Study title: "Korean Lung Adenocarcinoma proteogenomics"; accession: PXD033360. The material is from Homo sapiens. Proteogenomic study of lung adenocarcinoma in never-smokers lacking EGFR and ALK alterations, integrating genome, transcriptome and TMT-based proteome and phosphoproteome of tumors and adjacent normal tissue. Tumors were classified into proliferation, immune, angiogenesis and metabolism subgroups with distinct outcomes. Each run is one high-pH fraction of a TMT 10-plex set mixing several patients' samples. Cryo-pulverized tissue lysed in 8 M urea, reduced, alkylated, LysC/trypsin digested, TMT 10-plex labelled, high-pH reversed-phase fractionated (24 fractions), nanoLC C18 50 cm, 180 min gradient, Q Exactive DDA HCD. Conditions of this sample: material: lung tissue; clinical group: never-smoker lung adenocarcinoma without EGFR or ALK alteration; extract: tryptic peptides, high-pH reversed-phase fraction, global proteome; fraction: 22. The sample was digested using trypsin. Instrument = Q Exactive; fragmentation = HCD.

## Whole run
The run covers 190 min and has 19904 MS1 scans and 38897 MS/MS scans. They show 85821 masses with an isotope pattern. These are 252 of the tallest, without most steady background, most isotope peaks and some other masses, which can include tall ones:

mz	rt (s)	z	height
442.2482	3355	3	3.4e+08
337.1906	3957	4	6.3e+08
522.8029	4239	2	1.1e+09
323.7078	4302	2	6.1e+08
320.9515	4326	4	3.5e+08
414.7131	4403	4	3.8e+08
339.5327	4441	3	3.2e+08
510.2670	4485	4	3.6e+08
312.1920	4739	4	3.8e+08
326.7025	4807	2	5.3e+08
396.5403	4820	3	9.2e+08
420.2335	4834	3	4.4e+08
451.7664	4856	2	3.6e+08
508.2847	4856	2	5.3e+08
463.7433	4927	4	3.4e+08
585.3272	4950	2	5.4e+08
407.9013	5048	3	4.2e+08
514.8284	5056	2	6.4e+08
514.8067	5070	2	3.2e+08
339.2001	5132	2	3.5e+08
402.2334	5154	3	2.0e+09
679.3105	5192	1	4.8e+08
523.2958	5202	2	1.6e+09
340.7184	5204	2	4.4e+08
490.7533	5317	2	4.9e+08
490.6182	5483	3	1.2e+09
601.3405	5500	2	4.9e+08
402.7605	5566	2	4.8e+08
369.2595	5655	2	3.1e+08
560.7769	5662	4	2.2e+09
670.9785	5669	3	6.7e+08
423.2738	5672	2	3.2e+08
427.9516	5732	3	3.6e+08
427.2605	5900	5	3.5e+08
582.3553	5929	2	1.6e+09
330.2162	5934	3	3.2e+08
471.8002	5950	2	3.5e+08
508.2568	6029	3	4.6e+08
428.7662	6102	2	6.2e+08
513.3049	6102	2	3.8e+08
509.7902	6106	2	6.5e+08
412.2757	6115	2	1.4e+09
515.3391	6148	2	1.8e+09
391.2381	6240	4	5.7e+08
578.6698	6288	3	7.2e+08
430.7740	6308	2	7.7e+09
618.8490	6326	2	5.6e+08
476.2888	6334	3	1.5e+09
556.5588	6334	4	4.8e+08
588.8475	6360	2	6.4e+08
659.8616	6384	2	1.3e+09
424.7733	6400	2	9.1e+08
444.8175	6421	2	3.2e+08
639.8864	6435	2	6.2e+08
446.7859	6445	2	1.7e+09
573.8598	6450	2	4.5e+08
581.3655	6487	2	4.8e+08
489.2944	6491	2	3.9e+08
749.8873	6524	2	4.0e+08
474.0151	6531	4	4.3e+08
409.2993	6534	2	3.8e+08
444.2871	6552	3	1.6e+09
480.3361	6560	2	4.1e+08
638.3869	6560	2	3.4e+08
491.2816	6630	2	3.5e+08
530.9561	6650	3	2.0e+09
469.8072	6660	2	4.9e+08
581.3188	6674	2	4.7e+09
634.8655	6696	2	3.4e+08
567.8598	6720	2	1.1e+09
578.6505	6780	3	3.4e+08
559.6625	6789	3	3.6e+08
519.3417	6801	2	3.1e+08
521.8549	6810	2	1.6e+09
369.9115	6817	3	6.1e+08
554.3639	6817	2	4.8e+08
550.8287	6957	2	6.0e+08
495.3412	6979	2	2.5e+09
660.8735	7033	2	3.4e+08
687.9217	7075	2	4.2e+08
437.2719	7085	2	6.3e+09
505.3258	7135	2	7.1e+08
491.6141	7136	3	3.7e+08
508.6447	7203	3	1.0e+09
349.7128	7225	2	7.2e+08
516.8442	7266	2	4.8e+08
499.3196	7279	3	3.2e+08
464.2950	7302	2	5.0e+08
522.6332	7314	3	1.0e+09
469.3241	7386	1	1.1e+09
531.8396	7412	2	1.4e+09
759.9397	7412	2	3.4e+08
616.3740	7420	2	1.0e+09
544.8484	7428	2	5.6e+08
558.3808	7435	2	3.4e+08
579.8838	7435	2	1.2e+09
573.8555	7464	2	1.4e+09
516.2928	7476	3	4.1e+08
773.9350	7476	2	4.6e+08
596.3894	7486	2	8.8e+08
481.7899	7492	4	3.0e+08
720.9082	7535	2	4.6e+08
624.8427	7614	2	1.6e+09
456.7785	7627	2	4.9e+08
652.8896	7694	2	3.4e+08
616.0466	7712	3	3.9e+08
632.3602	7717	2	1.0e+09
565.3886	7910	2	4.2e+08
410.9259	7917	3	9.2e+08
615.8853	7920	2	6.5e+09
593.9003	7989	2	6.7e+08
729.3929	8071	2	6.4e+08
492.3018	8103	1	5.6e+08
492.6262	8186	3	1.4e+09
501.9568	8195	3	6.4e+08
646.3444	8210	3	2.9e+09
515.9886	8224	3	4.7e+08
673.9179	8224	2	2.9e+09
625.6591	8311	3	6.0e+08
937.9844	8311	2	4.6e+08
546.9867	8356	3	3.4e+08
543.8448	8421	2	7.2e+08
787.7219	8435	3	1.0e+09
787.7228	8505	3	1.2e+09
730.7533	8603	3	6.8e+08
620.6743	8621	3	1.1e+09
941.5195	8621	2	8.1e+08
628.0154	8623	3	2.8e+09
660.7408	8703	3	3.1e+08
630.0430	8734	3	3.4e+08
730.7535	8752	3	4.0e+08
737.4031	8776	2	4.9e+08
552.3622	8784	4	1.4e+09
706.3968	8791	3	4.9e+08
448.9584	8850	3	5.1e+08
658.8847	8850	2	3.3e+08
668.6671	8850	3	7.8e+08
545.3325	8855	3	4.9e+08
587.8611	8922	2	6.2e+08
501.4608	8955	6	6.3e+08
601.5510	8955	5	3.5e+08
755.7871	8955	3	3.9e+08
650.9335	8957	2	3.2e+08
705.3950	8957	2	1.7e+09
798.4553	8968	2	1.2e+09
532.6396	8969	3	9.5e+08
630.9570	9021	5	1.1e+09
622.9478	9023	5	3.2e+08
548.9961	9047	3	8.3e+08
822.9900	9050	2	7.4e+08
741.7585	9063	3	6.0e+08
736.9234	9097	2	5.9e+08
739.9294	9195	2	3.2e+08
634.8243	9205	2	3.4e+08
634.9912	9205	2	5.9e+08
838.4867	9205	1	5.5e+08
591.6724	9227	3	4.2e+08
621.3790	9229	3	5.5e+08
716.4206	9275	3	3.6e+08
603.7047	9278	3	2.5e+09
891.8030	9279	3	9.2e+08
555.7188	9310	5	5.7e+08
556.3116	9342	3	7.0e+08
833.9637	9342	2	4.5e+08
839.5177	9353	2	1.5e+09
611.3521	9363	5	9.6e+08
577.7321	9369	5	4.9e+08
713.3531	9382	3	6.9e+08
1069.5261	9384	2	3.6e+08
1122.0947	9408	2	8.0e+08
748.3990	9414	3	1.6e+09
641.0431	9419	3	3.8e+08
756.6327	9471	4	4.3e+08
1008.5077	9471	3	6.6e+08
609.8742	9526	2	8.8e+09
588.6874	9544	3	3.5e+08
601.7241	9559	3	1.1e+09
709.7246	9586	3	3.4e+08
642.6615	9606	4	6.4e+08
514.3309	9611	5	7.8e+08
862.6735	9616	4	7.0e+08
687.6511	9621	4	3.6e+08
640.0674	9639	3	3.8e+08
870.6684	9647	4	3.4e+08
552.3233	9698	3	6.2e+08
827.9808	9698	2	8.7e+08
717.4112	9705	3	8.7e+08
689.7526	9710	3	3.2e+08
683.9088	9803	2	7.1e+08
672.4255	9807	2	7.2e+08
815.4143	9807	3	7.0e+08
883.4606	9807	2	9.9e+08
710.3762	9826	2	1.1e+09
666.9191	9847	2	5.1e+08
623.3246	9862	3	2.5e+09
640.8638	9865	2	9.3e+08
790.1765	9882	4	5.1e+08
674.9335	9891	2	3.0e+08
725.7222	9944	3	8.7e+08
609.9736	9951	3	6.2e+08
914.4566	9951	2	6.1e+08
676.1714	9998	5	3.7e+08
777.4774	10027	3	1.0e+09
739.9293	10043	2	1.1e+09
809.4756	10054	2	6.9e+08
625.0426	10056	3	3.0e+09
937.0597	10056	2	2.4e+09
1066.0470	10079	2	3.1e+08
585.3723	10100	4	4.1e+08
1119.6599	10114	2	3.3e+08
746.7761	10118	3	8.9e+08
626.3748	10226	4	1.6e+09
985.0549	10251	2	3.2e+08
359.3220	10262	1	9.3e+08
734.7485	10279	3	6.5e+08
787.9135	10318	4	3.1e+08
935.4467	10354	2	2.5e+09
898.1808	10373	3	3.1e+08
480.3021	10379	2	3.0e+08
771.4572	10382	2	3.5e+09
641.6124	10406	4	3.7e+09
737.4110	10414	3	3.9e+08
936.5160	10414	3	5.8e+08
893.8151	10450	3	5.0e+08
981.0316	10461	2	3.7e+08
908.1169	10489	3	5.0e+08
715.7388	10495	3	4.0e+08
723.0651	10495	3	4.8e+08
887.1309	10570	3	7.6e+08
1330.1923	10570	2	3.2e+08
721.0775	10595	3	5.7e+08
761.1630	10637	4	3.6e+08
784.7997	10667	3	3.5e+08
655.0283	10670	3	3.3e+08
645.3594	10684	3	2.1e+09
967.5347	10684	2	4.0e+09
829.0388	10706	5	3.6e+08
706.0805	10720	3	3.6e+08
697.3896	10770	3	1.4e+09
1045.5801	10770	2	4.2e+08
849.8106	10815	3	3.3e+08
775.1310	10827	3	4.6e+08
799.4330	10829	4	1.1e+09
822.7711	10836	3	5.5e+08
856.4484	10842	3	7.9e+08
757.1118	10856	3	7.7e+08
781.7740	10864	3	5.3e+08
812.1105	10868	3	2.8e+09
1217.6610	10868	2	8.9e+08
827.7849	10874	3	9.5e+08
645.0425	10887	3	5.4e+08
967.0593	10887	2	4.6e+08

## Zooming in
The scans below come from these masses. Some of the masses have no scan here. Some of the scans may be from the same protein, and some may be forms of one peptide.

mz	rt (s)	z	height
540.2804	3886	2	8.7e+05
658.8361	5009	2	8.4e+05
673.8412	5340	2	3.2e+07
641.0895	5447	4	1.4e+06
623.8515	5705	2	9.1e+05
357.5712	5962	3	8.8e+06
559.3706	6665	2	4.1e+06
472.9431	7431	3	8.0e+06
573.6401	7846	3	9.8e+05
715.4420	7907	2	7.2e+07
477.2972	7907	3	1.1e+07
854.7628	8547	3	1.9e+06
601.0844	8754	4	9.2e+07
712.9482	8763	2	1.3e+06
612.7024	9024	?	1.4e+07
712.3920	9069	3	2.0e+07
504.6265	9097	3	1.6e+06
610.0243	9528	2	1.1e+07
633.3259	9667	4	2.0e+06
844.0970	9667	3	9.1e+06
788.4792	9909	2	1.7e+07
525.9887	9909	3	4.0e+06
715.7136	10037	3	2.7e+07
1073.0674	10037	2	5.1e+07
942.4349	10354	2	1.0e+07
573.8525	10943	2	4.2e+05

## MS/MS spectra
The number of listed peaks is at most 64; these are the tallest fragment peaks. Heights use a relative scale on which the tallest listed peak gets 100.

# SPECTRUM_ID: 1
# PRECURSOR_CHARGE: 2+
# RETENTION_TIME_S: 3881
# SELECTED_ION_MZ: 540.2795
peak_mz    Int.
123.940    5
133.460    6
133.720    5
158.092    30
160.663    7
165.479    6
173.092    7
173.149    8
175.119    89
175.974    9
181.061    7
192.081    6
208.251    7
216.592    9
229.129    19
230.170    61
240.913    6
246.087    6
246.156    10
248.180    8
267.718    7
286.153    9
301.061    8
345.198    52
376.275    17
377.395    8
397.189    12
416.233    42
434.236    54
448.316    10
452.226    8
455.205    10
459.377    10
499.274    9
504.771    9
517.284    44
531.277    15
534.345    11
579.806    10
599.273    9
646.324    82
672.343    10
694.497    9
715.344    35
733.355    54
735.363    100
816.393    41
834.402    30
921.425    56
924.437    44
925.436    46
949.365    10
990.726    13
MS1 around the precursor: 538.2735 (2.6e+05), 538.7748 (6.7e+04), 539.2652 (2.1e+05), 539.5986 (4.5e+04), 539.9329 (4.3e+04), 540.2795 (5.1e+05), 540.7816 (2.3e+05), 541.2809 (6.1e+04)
Peak labels:
y1: 175.119
y2: 246.156
y4: 434.236
y7: 735.363
b1: 345.198
b2: 416.233
b3: 517.284
b4: 646.324
b5: 733.355
b6: 834.402
y1-NH3: 158.092
y2-NH3: 229.129
b3-H2O: 499.274
b5-H2O: 715.344
b6-H2O: 816.393
precursor-H2O^2: 531.277
internal AT: 173.092
tag ion: 230.170
Suggested sequence: (+229.16)-DATESTAR (confidence 0.99)
Protein: Transcription elongation factor SPT5 (SUPT5H, O00267)

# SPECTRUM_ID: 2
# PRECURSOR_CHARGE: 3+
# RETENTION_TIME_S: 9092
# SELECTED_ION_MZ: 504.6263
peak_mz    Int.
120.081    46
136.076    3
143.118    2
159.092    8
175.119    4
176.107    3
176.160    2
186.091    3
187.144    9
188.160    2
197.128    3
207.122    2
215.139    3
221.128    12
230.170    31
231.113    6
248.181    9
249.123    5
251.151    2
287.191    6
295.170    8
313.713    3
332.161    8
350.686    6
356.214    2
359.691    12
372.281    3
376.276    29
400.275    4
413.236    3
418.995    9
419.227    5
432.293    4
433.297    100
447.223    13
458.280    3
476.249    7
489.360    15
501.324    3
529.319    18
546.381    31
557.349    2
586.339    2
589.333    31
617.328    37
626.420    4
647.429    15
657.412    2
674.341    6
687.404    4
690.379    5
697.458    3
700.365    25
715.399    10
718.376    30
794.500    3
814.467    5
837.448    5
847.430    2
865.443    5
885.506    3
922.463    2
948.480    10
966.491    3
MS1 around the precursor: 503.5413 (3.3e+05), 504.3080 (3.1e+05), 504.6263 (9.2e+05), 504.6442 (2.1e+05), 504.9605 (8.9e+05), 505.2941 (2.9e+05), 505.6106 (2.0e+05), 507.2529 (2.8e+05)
Peak labels:
y1: 376.276
y2: 433.297
y3: 546.381
y4: 647.429
y5: 794.500
b1: 287.191
b2: 447.223
b4: 617.328
b5: 718.376
b6: 865.443
b7: 966.491
b5-H2O: 700.365
b6-H2O: 847.430
b7-H2O: 948.480
a2: 419.227
a3: 476.249
a4: 589.333
a5: 690.379
a6: 837.448
internal IT-CO: 187.144
internal IT-H2O: 197.128
internal IT: 215.139
internal TF-CO: 221.128
internal TF-H2O: 231.113
internal TF: 249.123
imm(F): 120.081
tag ion: 230.170
Suggested sequence: (+229.16)-GC(+57.02)GITFTLGK(+229.16) (confidence 0.99)
Protein: Mitochondrial enolase superfamily member 1 (ENOSF1, Q7L5Y1)

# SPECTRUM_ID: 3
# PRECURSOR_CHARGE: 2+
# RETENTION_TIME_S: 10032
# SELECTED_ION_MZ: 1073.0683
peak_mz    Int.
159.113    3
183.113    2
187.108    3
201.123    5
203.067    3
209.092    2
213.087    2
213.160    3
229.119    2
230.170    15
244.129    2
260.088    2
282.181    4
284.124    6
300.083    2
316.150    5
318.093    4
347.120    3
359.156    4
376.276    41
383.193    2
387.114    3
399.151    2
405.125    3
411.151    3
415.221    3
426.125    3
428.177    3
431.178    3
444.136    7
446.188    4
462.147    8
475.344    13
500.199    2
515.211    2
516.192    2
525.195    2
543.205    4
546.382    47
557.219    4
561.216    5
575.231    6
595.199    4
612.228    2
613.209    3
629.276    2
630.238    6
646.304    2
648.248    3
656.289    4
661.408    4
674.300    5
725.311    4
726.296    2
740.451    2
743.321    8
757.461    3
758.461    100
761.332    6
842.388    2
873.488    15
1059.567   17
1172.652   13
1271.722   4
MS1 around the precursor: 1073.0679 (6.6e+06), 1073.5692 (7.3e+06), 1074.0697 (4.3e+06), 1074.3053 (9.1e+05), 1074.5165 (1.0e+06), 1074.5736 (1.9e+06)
Peak labels:
y1: 376.276
y2: 475.344
y3: 546.382
y4: 661.408
y5: 758.461
y6: 873.488
y7: 1059.567
y8: 1172.652
y9: 1271.722
b2: 201.123
b7: 646.304
b8: 761.332
y5-H2O: 740.451
b2-H2O: 183.113
b3-H2O: 282.181
b8-H2O: 743.321
internal SV-CO: 159.113
internal SV: 187.108
internal SD: 203.067
internal DP: 213.087
internal LV: 213.160
internal DL: 229.119
internal SVG: 244.129
internal GSD: 260.088
internal PDA: 284.124
internal DSD-H2O: 300.083
internal SDL: 316.150
internal DSD: 318.093
internal GSDS: 347.120
internal VGSD: 359.156
internal PDAV: 383.193
internal DPDA: 399.151
internal SDSD: 405.125
internal SDLV: 415.221
internal DSDL: 431.178
tag ion: 230.170
Suggested sequence: ISVGSDSDLVIWDPDAVK(+229.16) (confidence 0.99)
Protein: Dihydropyrimidinase-related protein 3 (DPYSL3, Q14195)

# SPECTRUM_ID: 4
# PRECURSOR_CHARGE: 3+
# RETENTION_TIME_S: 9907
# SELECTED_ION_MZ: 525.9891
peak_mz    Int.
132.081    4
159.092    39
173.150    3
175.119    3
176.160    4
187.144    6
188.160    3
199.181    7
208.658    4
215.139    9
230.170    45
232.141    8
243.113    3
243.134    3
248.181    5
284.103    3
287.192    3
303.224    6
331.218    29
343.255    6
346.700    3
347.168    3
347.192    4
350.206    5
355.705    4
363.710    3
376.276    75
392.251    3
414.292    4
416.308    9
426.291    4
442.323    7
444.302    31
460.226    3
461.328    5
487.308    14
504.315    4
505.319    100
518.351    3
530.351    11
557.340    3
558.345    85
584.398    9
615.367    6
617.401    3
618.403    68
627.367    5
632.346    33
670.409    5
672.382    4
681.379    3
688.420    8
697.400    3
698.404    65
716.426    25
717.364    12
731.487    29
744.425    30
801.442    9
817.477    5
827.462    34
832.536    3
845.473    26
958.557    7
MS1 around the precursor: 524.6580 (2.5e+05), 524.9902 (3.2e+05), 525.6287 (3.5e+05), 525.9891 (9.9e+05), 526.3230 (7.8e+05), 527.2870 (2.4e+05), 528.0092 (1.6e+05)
Peak labels:
y1: 376.276
y2: 505.319
y3: 618.403
y4: 731.487
y5: 832.536
b1: 331.218
b2: 444.302
b3: 558.345
b4: 744.425
b5: 845.473
b6: 958.557
y2-H2O: 487.308
b2-H2O: 426.291
b5-H2O: 827.462
a1: 303.224
a2: 416.308
a3: 530.351
a4: 716.426
a5: 817.477
internal TL-CO: 187.144
internal TL: 215.139
internal LE: 243.134
imm(W): 159.092
tag ion: 230.170
Suggested sequence: (+229.16)-TINWTLLEK(+229.16) (confidence 0.99)
Protein: Protein kinase C delta type (PRKCD, Q05655)

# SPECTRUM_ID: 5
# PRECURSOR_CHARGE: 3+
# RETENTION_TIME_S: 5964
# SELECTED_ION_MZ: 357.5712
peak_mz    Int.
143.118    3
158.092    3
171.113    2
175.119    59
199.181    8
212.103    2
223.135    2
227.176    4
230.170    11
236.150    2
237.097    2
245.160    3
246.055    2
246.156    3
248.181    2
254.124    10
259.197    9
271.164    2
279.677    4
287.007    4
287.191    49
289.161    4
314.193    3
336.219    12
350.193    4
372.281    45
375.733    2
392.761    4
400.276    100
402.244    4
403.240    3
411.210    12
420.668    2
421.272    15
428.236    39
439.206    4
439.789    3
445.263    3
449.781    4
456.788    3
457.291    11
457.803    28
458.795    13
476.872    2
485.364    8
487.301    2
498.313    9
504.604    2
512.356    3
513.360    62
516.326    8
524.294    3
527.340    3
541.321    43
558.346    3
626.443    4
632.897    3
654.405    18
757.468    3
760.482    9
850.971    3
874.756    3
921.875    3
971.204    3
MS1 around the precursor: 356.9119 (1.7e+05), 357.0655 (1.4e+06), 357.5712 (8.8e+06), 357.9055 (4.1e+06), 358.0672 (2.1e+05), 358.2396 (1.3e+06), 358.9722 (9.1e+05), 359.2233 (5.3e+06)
Peak labels:
y1: 175.119
y3: 445.263
y3^2: 223.135
y4: 558.346
y4^2: 279.677
y5^2: 336.219
y6^2: 392.761
b1: 287.191
b2: 400.276
b3: 513.360
b4: 626.443
y1-NH3: 158.092
y2-NH3: 314.193
y3-NH3: 428.236
y4-NH3: 541.321
y4-NH3^2: 271.164
y5-NH3: 654.405
b6-H2O^2: 439.789
a1: 259.197
a2: 372.281
a3: 485.364
internal LL-CO: 199.181
internal LL: 227.176
tag ion: 230.170
Suggested sequence: (+229.16)-GLLLNRR (confidence 0.90)
Protein: Peroxisomal membrane protein PEX14 (PEX14, O75381)

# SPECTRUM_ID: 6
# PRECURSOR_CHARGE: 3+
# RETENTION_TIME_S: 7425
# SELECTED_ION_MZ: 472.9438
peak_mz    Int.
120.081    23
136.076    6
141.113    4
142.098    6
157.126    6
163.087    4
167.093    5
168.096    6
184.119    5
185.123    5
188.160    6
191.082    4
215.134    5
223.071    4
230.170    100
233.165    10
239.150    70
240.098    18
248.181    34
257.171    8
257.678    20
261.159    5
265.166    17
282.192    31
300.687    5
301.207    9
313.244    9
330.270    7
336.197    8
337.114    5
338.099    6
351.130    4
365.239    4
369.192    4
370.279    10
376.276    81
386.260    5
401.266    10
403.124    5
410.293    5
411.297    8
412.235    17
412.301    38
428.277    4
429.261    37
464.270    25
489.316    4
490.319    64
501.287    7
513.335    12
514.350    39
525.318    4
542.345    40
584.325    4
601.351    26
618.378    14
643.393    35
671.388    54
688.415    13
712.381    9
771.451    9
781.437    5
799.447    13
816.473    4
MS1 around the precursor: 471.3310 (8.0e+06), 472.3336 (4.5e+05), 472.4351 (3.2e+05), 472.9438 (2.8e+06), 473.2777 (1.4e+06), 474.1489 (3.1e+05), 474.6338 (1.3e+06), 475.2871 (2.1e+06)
Peak labels:
y1: 376.276
y2: 490.319
y3: 618.378
b4: 671.388
b5: 799.447
y3-NH3: 601.351
b5-H2O: 781.437
a4: 643.393
a5: 771.451
tag ion: 230.170
Suggested sequence: (+229.16)-QIEAQQNK(+229.16) (confidence 0.50); none of these (confidence 0.50)
Protein: RNA polymerase II-associated protein 3 (RPAP3, Q9H6T3), if the peptide is right

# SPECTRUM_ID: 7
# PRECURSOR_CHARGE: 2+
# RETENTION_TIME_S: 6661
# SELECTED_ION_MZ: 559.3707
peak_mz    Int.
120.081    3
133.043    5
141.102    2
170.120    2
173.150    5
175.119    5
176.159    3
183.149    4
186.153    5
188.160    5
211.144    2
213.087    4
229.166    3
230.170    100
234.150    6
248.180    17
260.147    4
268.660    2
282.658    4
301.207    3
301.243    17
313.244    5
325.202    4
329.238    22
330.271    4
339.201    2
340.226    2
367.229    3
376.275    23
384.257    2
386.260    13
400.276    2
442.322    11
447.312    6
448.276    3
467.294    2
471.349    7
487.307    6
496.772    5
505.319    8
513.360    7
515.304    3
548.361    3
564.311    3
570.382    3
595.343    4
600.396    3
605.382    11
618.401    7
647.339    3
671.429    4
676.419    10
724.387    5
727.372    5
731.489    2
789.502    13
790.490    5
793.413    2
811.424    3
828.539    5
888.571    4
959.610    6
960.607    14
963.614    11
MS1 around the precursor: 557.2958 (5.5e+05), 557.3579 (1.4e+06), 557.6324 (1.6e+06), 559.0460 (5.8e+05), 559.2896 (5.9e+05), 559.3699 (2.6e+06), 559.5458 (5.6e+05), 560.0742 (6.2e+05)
Peak labels:
y1: 376.275
y2: 447.312
y3: 548.361
y4: 605.382
y5: 676.419
y6: 789.502
b1: 329.238
b2: 442.322
b3: 513.360
b4: 570.382
b5: 671.429
a1: 301.243
tag ion: 230.170
Suggested sequence: (+229.16)-VLAGTAK(+229.16) (confidence 0.99)
Protein: Mitochondrial inner membrane m-AAA protease component paraplegin (SPG7, Q9UQ90)

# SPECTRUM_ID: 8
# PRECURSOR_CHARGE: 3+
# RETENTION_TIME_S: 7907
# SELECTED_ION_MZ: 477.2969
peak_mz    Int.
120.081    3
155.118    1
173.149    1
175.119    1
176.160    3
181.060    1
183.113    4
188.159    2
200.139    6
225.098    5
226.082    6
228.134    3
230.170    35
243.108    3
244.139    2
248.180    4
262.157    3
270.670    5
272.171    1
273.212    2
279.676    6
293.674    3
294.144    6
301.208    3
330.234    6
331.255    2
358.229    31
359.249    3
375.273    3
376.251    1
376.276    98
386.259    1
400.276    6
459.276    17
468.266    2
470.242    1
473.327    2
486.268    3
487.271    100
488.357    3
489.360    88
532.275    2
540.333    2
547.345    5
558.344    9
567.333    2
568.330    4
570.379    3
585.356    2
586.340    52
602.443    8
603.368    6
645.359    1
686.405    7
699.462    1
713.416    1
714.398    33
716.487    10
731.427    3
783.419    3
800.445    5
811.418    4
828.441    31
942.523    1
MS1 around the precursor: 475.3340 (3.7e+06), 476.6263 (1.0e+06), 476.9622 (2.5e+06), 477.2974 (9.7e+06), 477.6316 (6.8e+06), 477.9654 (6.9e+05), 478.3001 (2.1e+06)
Peak labels:
y1: 376.276
y2: 489.360
y3: 602.443
y4: 716.487
b1: 358.229
b2: 487.271
b3: 586.340
b4: 714.398
b5: 828.441
y1-NH3: 359.249
y4-NH3: 699.462
b2-NH3: 470.242
b3-H2O: 568.330
b5-NH3: 811.418
a1: 330.234
a2: 459.276
a3: 558.344
a4: 686.405
a5: 800.445
internal VQ-CO: 200.139
internal VQ: 228.134
internal QN: 243.108
tag ion: 230.170
Suggested sequence: (+229.16)-QEVQNLIK(+229.16) (confidence 0.99)
Protein: Dihydropyrimidinase-related protein 3 (DPYSL3, Q14195)

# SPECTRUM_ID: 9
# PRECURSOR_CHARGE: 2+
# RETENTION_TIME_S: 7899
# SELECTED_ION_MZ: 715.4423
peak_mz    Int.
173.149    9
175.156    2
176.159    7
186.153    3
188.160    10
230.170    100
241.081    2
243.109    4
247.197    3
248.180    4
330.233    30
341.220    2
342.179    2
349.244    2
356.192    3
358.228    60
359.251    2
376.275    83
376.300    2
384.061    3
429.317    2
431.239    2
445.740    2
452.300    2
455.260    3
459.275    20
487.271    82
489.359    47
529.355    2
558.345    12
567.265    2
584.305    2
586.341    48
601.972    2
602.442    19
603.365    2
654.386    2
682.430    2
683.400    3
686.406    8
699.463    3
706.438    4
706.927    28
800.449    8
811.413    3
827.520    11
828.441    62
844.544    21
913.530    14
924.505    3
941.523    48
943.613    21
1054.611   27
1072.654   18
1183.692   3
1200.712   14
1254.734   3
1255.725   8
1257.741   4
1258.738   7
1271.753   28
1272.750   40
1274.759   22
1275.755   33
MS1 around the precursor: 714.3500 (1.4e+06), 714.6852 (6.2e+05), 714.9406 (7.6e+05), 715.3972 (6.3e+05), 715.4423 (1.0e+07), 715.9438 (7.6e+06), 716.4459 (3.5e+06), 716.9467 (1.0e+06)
Same neutral mass as scan 8, in a different charge state and at about the same time. The peaks in common include scan 8's b1, b2, b3, b5, y1, y2 and y3.
Peak labels:
y1: 376.275
y2: 489.359
y3: 602.442
y5: 844.544
y6: 943.613
y7: 1072.654
b1: 358.228
b2: 487.271
b3: 586.341
b5: 828.441
b6: 941.523
b7: 1054.611
y1-NH3: 359.251
y4-NH3: 699.463
y5-NH3: 827.520
b5-NH3: 811.413
b6-NH3: 924.505
a1: 330.233
a2: 459.275
a3: 558.345
a5: 800.449
a6: 913.530
precursor-H2O^2: 706.438
precursor-NH3^2: 706.927
internal QN: 243.109
internal NLI: 341.220
internal VQN: 342.179
internal QNL: 356.192
internal VQNL: 455.260
tag ion: 230.170
Suggested sequence: (+229.16)-QEVQNLIK(+229.16) (confidence 0.99)
Protein: Dihydropyrimidinase-related protein 3 (DPYSL3, Q14195)

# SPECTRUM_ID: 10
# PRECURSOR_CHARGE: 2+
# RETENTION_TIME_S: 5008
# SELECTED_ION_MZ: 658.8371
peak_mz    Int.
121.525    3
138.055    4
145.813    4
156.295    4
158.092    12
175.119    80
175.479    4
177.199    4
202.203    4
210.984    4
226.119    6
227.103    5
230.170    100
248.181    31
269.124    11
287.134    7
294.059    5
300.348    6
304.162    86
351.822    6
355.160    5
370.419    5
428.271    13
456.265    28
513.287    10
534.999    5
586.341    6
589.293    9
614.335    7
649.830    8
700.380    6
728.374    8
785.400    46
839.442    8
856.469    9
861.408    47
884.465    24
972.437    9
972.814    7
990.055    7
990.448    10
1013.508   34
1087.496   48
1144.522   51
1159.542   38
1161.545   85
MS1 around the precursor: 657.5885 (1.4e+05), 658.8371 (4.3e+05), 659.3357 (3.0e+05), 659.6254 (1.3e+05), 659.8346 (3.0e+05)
Peak labels:
y1: 175.119
y2: 304.162
y5: 589.293
y8: 861.408
y9: 990.448
b2: 456.265
b3: 513.287
b4: 614.335
b5: 728.374
b6: 785.400
b7: 884.465
b8: 1013.508
y1-NH3: 158.092
y2-NH3: 287.134
y9-H2O: 972.437
a2: 428.271
a4: 586.341
a5: 700.380
a7: 856.469
precursor-H2O^2: 649.830
tag ion: 230.170
Suggested sequence: (+229.16)-PEGTNGVEER (confidence 0.99)
Protein: Dihydropyrimidinase-related protein 3 (DPYSL3, Q14195)

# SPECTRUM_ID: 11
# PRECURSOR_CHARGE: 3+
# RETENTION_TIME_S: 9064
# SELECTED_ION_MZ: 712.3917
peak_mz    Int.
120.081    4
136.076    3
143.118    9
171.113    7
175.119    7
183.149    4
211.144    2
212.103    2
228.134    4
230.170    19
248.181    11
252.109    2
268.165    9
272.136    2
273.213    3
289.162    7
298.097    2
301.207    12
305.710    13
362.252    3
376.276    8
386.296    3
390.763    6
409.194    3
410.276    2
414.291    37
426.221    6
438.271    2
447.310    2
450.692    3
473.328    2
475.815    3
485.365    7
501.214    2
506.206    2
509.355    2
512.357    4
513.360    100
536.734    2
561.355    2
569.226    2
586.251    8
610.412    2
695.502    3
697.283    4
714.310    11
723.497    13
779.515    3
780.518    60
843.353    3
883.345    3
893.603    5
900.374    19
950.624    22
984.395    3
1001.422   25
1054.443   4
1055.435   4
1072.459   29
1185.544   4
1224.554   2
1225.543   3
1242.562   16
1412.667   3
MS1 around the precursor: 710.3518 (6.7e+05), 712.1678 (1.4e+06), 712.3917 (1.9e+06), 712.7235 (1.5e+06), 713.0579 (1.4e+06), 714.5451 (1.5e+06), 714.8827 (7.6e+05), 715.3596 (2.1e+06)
Peak labels:
y1: 175.119
y2: 289.162
y3: 426.221
y4: 586.251
y5: 714.310
y6: 843.353
y7: 900.374
y7^2: 450.692
y8: 1001.422
y8^2: 501.214
y9: 1072.459
y9^2: 536.734
y10: 1185.544
y11: 1242.562
y13: 1412.667
b1: 301.207
b2: 414.291
b3: 513.360
b4: 610.412
b5: 723.497
b6: 780.518
b7: 893.603
b8: 950.624
y2-NH3: 272.136
y3-NH3: 409.194
y4-NH3: 569.226
y5-NH3: 697.283
y7-NH3: 883.345
y8-NH3: 984.395
y9-H2O: 1054.443
y9-NH3: 1055.435
y11-H2O: 1224.554
y11-NH3: 1225.543
a1: 273.213
a2: 386.296
a3: 485.365
a5: 695.502
internal LG-CO: 143.118
internal LG: 171.113
internal PL-CO: 183.149
internal PL: 211.144
internal GIG: 228.134
internal HN: 252.109
internal PLG: 268.165
internal C(+57.02)H: 298.097
internal PLGIG: 438.271
tag ion: 230.170
Suggested sequence: (+229.16)-ALVPLGIGIATGEQC(+57.02)HNR (confidence 0.99)
Protein: Mitochondrial enolase superfamily member 1 (ENOSF1, Q7L5Y1)

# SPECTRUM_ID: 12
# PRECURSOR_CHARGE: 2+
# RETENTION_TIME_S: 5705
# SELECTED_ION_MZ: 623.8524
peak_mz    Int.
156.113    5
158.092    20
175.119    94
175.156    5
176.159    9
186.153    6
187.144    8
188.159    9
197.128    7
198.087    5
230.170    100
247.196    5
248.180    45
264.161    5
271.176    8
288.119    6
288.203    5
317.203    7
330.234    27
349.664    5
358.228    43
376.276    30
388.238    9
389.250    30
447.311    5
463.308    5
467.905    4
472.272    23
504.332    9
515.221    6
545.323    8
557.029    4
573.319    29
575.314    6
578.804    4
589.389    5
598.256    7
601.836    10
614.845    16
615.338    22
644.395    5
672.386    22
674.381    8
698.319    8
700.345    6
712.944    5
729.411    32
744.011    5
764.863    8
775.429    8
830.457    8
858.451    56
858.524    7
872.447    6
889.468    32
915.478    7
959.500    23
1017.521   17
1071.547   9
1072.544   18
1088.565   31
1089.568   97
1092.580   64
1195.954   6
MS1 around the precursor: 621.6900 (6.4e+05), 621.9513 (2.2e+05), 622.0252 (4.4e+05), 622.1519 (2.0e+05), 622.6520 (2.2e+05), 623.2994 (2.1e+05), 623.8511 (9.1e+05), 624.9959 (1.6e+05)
Peak labels:
y1: 175.119
y2: 288.203
y3: 389.250
y5: 575.314
y6: 674.381
y7: 775.429
y8: 889.468
b1: 358.228
b2: 472.272
b3: 573.319
b4: 672.386
b5: 729.411
b6: 858.451
b7: 959.500
y1-NH3: 158.092
y2-NH3: 271.176
y8-NH3: 872.447
a1: 330.234
a3: 545.323
a4: 644.395
a6: 830.457
precursor-H2O^2: 614.845
precursor-NH3^2: 615.338
internal GET: 288.119
tag ion: 230.170
Suggested sequence: (+229.16)-QNTVGETLR (confidence 0.99)
Protein: Actin remodeling regulator NHS (NHS, Q6T4R5)

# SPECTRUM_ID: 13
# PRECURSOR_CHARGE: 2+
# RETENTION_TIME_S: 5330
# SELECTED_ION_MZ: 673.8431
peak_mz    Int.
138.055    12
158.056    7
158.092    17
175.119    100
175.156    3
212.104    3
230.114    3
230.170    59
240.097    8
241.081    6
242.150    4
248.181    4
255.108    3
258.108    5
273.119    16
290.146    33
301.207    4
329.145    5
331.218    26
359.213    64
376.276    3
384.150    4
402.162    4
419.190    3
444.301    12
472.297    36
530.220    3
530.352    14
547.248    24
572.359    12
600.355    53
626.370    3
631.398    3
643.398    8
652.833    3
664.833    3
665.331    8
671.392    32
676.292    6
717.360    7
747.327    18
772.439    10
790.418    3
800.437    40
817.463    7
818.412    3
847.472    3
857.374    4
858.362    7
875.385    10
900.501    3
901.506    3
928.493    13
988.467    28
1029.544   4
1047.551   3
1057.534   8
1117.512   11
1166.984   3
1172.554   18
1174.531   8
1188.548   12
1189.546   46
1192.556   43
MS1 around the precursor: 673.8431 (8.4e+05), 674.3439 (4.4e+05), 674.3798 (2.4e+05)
Peak labels:
y1: 175.119
y2: 290.146
y3: 419.190
y4: 547.248
y5: 676.292
y6: 747.327
y7: 875.385
y8: 988.467
b1: 359.213
b2: 472.297
b3: 600.355
b4: 671.392
b5: 800.437
b6: 928.493
b7: 1057.534
b8: 1172.554
y1-NH3: 158.092
y2-NH3: 273.119
y3-NH3: 402.162
y4-NH3: 530.220
y7-H2O: 857.374
y7-NH3: 858.362
a1: 331.218
a2: 444.301
a3: 572.359
a4: 643.398
a5: 772.439
a6: 900.501
a7: 1029.544
precursor-H2O^2: 664.833
precursor-NH3^2: 665.331
internal EQ-CO: 230.114
internal EQ-H2O: 240.097
internal LQ: 242.150
internal EQ: 258.108
internal QAE: 329.145
tag ion: 230.170
a6+i: 901.506
Suggested sequence: (+229.16)-ELQAEQEDR (confidence 0.99)
Protein: Vigilin (HDLBP, Q00341)

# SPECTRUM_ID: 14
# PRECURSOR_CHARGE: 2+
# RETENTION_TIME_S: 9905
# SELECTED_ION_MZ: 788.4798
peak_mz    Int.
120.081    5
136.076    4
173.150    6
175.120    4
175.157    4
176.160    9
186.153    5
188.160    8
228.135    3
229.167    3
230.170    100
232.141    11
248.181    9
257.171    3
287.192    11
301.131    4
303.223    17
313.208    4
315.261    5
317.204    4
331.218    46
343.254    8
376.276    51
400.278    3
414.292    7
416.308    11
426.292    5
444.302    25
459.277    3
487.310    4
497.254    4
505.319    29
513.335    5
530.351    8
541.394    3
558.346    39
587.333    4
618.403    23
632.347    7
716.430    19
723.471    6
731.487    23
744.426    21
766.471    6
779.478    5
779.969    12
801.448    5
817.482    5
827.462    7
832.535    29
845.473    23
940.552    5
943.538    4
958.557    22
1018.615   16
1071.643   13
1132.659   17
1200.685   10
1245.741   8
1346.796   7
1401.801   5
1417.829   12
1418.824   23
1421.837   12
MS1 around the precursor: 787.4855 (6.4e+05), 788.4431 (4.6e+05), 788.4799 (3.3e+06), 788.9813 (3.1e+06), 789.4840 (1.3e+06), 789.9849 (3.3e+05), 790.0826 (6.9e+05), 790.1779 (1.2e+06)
Same neutral mass as scan 4, at another charge and at about the same time. Recurring here: that scan's b4, b5, b6, y1, y2, y3, y4 and y5.
Peak labels:
y1: 376.276
y2: 505.319
y3: 618.403
y4: 731.487
y5: 832.535
y6: 1018.615
y7: 1132.659
y8: 1245.741
b1: 331.218
b2: 444.302
b3: 558.346
b4: 744.426
b5: 845.473
b6: 958.557
b7: 1071.643
b8: 1200.685
y2-H2O: 487.310
b2-H2O: 426.292
b5-H2O: 827.462
b6-H2O: 940.552
a1: 303.223
a2: 416.308
a3: 530.351
a4: 716.430
a5: 817.482
precursor-H2O^2: 779.478
precursor-NH3^2: 779.969
internal IN: 228.135
internal NW: 301.131
tag ion: 230.170
Suggested sequence: (+229.16)-TINWTLLEK(+229.16) (confidence 0.99)
Protein: Protein kinase C delta type (PRKCD, Q05655)

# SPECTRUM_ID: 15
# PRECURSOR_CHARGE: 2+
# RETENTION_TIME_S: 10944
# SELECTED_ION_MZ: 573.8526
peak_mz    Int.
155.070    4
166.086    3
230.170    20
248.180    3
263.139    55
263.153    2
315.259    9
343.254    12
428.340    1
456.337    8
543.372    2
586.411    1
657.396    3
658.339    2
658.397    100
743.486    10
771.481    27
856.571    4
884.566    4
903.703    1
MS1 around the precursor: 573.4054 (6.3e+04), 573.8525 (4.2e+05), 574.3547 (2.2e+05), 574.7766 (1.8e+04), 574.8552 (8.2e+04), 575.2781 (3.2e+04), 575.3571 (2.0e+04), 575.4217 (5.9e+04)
Peak labels:
y1: 166.086
y2: 263.139
b1: 343.254
b2: 456.337
b3: 543.372
b4: 658.397
b5: 771.481
b6: 884.566
a1: 315.259
a2: 428.340
a5: 743.486
a6: 856.571
tag ion: 230.170
Suggested sequence: (+229.16)-ILSDLLPF (confidence 0.99)
Protein: Rho guanine nucleotide exchange factor 1 (ARHGEF1, Q92888)

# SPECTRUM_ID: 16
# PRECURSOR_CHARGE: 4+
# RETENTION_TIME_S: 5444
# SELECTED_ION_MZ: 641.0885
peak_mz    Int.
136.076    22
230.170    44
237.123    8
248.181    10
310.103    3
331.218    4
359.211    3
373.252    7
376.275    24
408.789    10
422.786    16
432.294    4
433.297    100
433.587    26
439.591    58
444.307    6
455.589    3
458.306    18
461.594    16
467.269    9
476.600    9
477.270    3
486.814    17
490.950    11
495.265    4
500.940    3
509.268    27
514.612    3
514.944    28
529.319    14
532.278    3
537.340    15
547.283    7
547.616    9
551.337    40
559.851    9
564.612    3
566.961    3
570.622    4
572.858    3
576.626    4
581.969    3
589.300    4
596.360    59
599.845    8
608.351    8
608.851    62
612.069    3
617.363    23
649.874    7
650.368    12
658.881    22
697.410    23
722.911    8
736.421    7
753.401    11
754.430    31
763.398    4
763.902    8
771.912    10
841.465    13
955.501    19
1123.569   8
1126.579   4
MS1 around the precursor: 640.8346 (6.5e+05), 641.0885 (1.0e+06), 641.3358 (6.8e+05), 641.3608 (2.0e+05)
Peak labels:
y1: 376.275
y2: 433.297
y3: 596.360
y4: 697.410
y5: 754.430
y6: 841.465
y7: 955.501
b3^2: 373.252
b4^2: 422.786
b5^2: 458.306
b6^2: 486.814
b7^2: 551.337
b8^2: 608.851
y5-H2O: 736.421
b8-H2O^2: 599.845
imm(Y): 136.076
tag ion: 230.170
Suggested sequence: (+229.16)-K(+229.16)TGVAGEDM(+15.99)QDNSGTYGK(+229.16) (confidence 0.90)
Protein: Protein kinase C delta type (PRKCD, Q05655)

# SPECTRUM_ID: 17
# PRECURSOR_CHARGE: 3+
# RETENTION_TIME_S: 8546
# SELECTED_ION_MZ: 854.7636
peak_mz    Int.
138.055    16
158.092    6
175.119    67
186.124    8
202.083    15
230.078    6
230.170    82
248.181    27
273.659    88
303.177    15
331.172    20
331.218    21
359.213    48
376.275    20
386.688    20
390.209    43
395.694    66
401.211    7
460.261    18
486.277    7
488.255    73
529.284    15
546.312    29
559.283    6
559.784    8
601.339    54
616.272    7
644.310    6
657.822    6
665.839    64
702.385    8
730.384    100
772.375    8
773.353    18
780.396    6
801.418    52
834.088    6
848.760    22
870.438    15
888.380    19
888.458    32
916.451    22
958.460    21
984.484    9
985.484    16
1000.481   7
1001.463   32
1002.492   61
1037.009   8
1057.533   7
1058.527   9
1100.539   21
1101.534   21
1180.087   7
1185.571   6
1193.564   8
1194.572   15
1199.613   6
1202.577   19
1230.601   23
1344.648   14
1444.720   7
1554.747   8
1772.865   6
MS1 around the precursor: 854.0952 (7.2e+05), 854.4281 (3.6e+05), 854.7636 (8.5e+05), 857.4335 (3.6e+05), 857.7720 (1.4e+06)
Peak labels:
y1: 175.119
y3: 303.177
y4: 390.209
y5: 546.312
y5^2: 273.659
y6^2: 331.172
y7^2: 395.694
y10^2: 559.283
y12^2: 665.839
y19^2: 1037.009
y20^2: 1101.534
b1: 359.213
b2: 488.255
b3: 601.339
b4: 730.384
b5: 801.418
b6: 888.458
b7: 1002.492
b9: 1230.601
b10: 1344.648
y1-NH3: 158.092
y5-NH3: 529.284
y6-NH3: 644.310
y7-H2O: 772.375
y7-NH3: 773.353
y7-H2O^2: 386.688
y8-NH3: 888.380
y9-H2O: 1000.481
y9-NH3: 1001.463
y10-NH3: 1100.539
b6-H2O: 870.438
b7-H2O: 984.484
a1: 331.218
a2: 460.261
a4: 702.385
internal SN: 202.083
internal DN: 230.078
tag ion: 230.170
y10^2+i: 559.784
b7-H2O+i: 985.484
Suggested sequence: (+229.16)-EEIEASNIDNVVLDEDRSGAR as its M+2 isotope (confidence 0.99)
Protein: Transcription elongation factor SPT5 (SUPT5H, O00267)

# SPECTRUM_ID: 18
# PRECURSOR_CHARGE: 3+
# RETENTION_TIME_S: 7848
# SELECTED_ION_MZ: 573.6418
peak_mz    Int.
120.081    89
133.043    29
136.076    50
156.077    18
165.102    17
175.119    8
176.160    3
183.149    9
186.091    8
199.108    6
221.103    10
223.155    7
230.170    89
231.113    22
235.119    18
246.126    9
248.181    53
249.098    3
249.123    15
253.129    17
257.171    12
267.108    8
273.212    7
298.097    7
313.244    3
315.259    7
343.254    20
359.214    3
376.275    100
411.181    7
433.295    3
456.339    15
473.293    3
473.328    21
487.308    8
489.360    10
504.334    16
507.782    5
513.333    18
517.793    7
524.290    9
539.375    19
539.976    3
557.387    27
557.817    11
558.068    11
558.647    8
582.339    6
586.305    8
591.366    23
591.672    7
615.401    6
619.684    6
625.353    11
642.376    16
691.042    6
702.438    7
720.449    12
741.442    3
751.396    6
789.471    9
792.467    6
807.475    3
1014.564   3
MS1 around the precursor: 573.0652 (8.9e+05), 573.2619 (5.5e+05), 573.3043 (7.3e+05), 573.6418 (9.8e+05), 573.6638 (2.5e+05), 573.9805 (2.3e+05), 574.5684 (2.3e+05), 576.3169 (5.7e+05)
Peak labels:
y1: 376.275
y2: 504.334
y3: 591.366
y4: 751.396
b1: 343.254
b2: 456.339
b3: 557.387
b4: 720.449
b5: 807.475
y2-NH3: 487.308
b3-H2O: 539.375
b4-H2O: 702.438
b5-H2O: 789.471
a1: 315.259
imm(C(cam)): 133.043
imm(Y): 136.076
tag ion: 230.170
Suggested sequence: (+229.16)-ILTYSC(+57.02)C(+57.02)SQK(+229.16) as its M+1 isotope (confidence 0.99)
Protein: Solute carrier family 15 member 4 (SLC15A4, Q8N697)

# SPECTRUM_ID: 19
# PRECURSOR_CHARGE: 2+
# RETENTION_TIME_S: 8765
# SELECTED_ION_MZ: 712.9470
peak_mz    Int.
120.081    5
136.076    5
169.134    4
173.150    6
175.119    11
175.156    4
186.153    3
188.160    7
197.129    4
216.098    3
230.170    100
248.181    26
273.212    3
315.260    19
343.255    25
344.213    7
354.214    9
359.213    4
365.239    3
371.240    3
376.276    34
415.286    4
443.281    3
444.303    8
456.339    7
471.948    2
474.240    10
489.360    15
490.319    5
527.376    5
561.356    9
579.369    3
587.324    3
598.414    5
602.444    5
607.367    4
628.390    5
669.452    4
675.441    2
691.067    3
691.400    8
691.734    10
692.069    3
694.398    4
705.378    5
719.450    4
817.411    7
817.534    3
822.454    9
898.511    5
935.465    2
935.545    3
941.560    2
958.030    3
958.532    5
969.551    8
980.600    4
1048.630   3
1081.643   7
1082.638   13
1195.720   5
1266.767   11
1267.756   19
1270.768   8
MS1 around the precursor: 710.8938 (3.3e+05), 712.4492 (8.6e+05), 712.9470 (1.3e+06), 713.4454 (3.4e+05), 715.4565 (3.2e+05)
Peak labels:
y1: 175.119
y3: 371.240
y9: 898.511
y10: 969.551
y11: 1082.638
b1: 343.255
b2: 456.339
b3: 527.376
b4: 598.414
b5: 669.452
b8: 941.560
y3-NH3: 354.214
a1: 315.260
tag ion: 230.170
Suggested sequence: (+229.16)-LIAAAQSGLPVR (confidence 0.90)
Protein: RalBP1-associated Eps domain-containing protein 2 (REPS2, Q8NFH8)

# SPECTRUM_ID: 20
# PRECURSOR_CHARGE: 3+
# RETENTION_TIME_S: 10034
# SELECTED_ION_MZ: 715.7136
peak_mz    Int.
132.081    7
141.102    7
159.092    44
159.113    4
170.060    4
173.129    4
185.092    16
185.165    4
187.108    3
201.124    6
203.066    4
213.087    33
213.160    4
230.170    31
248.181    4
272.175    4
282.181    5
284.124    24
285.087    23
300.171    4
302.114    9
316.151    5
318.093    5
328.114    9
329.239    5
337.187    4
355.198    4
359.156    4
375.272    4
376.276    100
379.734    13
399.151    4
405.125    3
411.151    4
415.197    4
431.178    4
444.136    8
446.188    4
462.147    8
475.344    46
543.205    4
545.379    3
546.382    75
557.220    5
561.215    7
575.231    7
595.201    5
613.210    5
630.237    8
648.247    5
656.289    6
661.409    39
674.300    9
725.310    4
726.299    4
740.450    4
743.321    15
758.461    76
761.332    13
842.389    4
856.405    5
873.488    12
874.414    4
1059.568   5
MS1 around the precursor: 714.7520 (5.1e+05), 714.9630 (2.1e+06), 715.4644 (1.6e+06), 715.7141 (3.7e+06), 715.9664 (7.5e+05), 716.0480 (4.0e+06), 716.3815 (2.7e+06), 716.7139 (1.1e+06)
The same neutral mass as scan 3, in a different charge state and at about the same time. The peaks in common include that scan's b8, y1, y2, y3, y4, y5, y6 and y7.
Peak labels:
y1: 376.276
y2: 475.344
y3: 546.382
y4: 661.409
y5: 758.461
y5^2: 379.734
y6: 873.488
y7: 1059.568
b2: 201.124
b8: 761.332
b9: 874.414
y5-H2O: 740.450
b3-H2O: 282.181
b8-H2O: 743.321
b9-H2O: 856.405
a2: 173.129
internal SV-CO: 159.113
internal DP-CO: 185.092
internal LV-CO: 185.165
internal SV: 187.108
internal SD: 203.066
internal DP: 213.087
internal LV: 213.160
internal IW-CO: 272.175
internal PDA: 284.124
internal IW: 300.171
internal WD: 302.114
internal SDL: 316.151
internal DSD: 318.093
internal DPD: 328.114
internal VGSD: 359.156
internal DPDA: 399.151
internal SDSD: 405.125
internal IWD: 415.197
internal DSDL: 431.178
imm(W): 159.092
tag ion: 230.170
Suggested sequence: ISVGSDSDLVIWDPDAVK(+229.16) (confidence 0.98)
Protein: Dihydropyrimidinase-related protein 3 (DPYSL3, Q14195)

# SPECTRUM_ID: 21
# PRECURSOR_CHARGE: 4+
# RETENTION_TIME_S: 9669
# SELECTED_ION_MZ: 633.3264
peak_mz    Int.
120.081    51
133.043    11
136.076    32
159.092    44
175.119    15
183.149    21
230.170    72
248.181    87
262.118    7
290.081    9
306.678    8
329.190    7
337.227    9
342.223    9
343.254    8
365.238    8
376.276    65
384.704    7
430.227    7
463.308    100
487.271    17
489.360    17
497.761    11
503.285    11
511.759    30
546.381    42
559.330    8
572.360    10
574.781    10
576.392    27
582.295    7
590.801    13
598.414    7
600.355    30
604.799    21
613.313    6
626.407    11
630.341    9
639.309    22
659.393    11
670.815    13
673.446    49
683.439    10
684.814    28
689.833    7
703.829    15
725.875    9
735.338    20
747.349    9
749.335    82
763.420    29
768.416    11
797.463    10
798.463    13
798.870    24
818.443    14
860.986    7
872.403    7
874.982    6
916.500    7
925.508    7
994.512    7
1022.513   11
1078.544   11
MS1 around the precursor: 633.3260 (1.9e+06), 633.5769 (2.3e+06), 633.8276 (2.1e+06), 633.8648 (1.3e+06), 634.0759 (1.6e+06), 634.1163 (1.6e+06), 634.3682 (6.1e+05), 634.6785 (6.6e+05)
Peak labels:
y1: 376.276
y2: 463.308
y3: 576.392
y4: 673.446
y4^2: 337.227
b3: 630.341
b6^2: 430.227
b7: 1022.513
b7^2: 511.759
b8^2: 604.799
b9^2: 684.814
b10^2: 749.335
b11^2: 798.870
b12^2: 872.403
b3-NH3: 613.313
a7: 994.512
internal FN: 262.118
internal C(+57.02)E: 290.081
imm(F): 120.081
imm(C(cam)): 133.043
imm(Y): 136.076
imm(W): 159.092
tag ion: 230.170
Suggested sequence: (+229.16)-REDAGTYWC(+57.02)EVFNPISK(+229.16) (confidence 0.99)
Protein: Cell adhesion molecule CEACAM1 (CEACAM1, P13688)

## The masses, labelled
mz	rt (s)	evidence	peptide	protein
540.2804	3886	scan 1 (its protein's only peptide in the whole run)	(+229.16)-DATESTAR	SUPT5H (rests on one peptide)
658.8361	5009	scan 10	(+229.16)-PEGTNGVEER	DPYSL3
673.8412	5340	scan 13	(+229.16)-ELQAEQEDR	HDLBP
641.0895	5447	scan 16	(+229.16)-K(+229.16)TGVAGEDM(+15.99)QDNSGTYGK(+229.16)	PRKCD
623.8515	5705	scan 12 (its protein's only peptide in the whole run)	(+229.16)-QNTVGETLR	NHS (rests on one peptide)
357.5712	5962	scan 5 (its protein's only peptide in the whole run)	(+229.16)-GLLLNRR	PEX14 (rests on one peptide)
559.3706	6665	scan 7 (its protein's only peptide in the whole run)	(+229.16)-VLAGTAK(+229.16)	SPG7 (rests on one peptide)
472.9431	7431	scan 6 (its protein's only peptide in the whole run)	(+229.16)-QIEAQQNK(+229.16) (uncertain)	RPAP3, if the peptide is right (rests on one peptide)
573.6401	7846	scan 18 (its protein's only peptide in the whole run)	(+229.16)-ILTYSC(+57.02)C(+57.02)SQK(+229.16) as its M+1 isotope	SLC15A4 (rests on one peptide)
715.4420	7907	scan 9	(+229.16)-QEVQNLIK(+229.16)	DPYSL3
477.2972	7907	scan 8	(+229.16)-QEVQNLIK(+229.16)	DPYSL3
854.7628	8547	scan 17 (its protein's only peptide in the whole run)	(+229.16)-EEIEASNIDNVVLDEDRSGAR as its M+2 isotope	SUPT5H (rests on one peptide)
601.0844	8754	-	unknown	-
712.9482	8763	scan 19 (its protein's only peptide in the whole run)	(+229.16)-LIAAAQSGLPVR	REPS2 (rests on one peptide)
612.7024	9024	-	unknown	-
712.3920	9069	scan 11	(+229.16)-ALVPLGIGIATGEQC(+57.02)HNR	ENOSF1
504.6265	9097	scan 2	(+229.16)-GC(+57.02)GITFTLGK(+229.16)	ENOSF1
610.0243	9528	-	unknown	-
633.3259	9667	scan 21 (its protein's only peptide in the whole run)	(+229.16)-REDAGTYWC(+57.02)EVFNPISK(+229.16)	CEACAM1 (rests on one peptide)
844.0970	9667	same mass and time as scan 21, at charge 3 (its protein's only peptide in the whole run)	(+229.16)-REDAGTYWC(+57.02)EVFNPISK(+229.16)	CEACAM1 (rests on one peptide)
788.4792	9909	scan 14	(+229.16)-TINWTLLEK(+229.16)	PRKCD
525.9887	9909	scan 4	(+229.16)-TINWTLLEK(+229.16)	PRKCD
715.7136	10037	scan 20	ISVGSDSDLVIWDPDAVK(+229.16)	DPYSL3
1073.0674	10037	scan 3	ISVGSDSDLVIWDPDAVK(+229.16)	DPYSL3
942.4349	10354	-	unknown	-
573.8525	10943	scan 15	(+229.16)-ILSDLLPF	ARHGEF1

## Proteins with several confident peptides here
- Scans 1 and 17: 2 peptides of Transcription elongation factor SPT5 (SUPT5H, O00267). These scans cover residues 103-123 and 726-733 of its 1087 residues.
- Scans 2 and 11: 2 peptides of Mitochondrial enolase superfamily member 1 (ENOSF1, Q7L5Y1). These scans cover residues 51-60 and 293-310 of its 443 residues.
- Scans 3, 8, 9, 10 and 20: 3 peptides of Dihydropyrimidinase-related protein 3 (DPYSL3, Q14195). These scans cover residues 150-157, 352-361 and 401-418 of its 570 residues.
- Scans 4, 14 and 16: 2 peptides of Protein kinase C delta type (PRKCD, Q05655). These scans cover residues 319-336 and 605-613 of its 676 residues.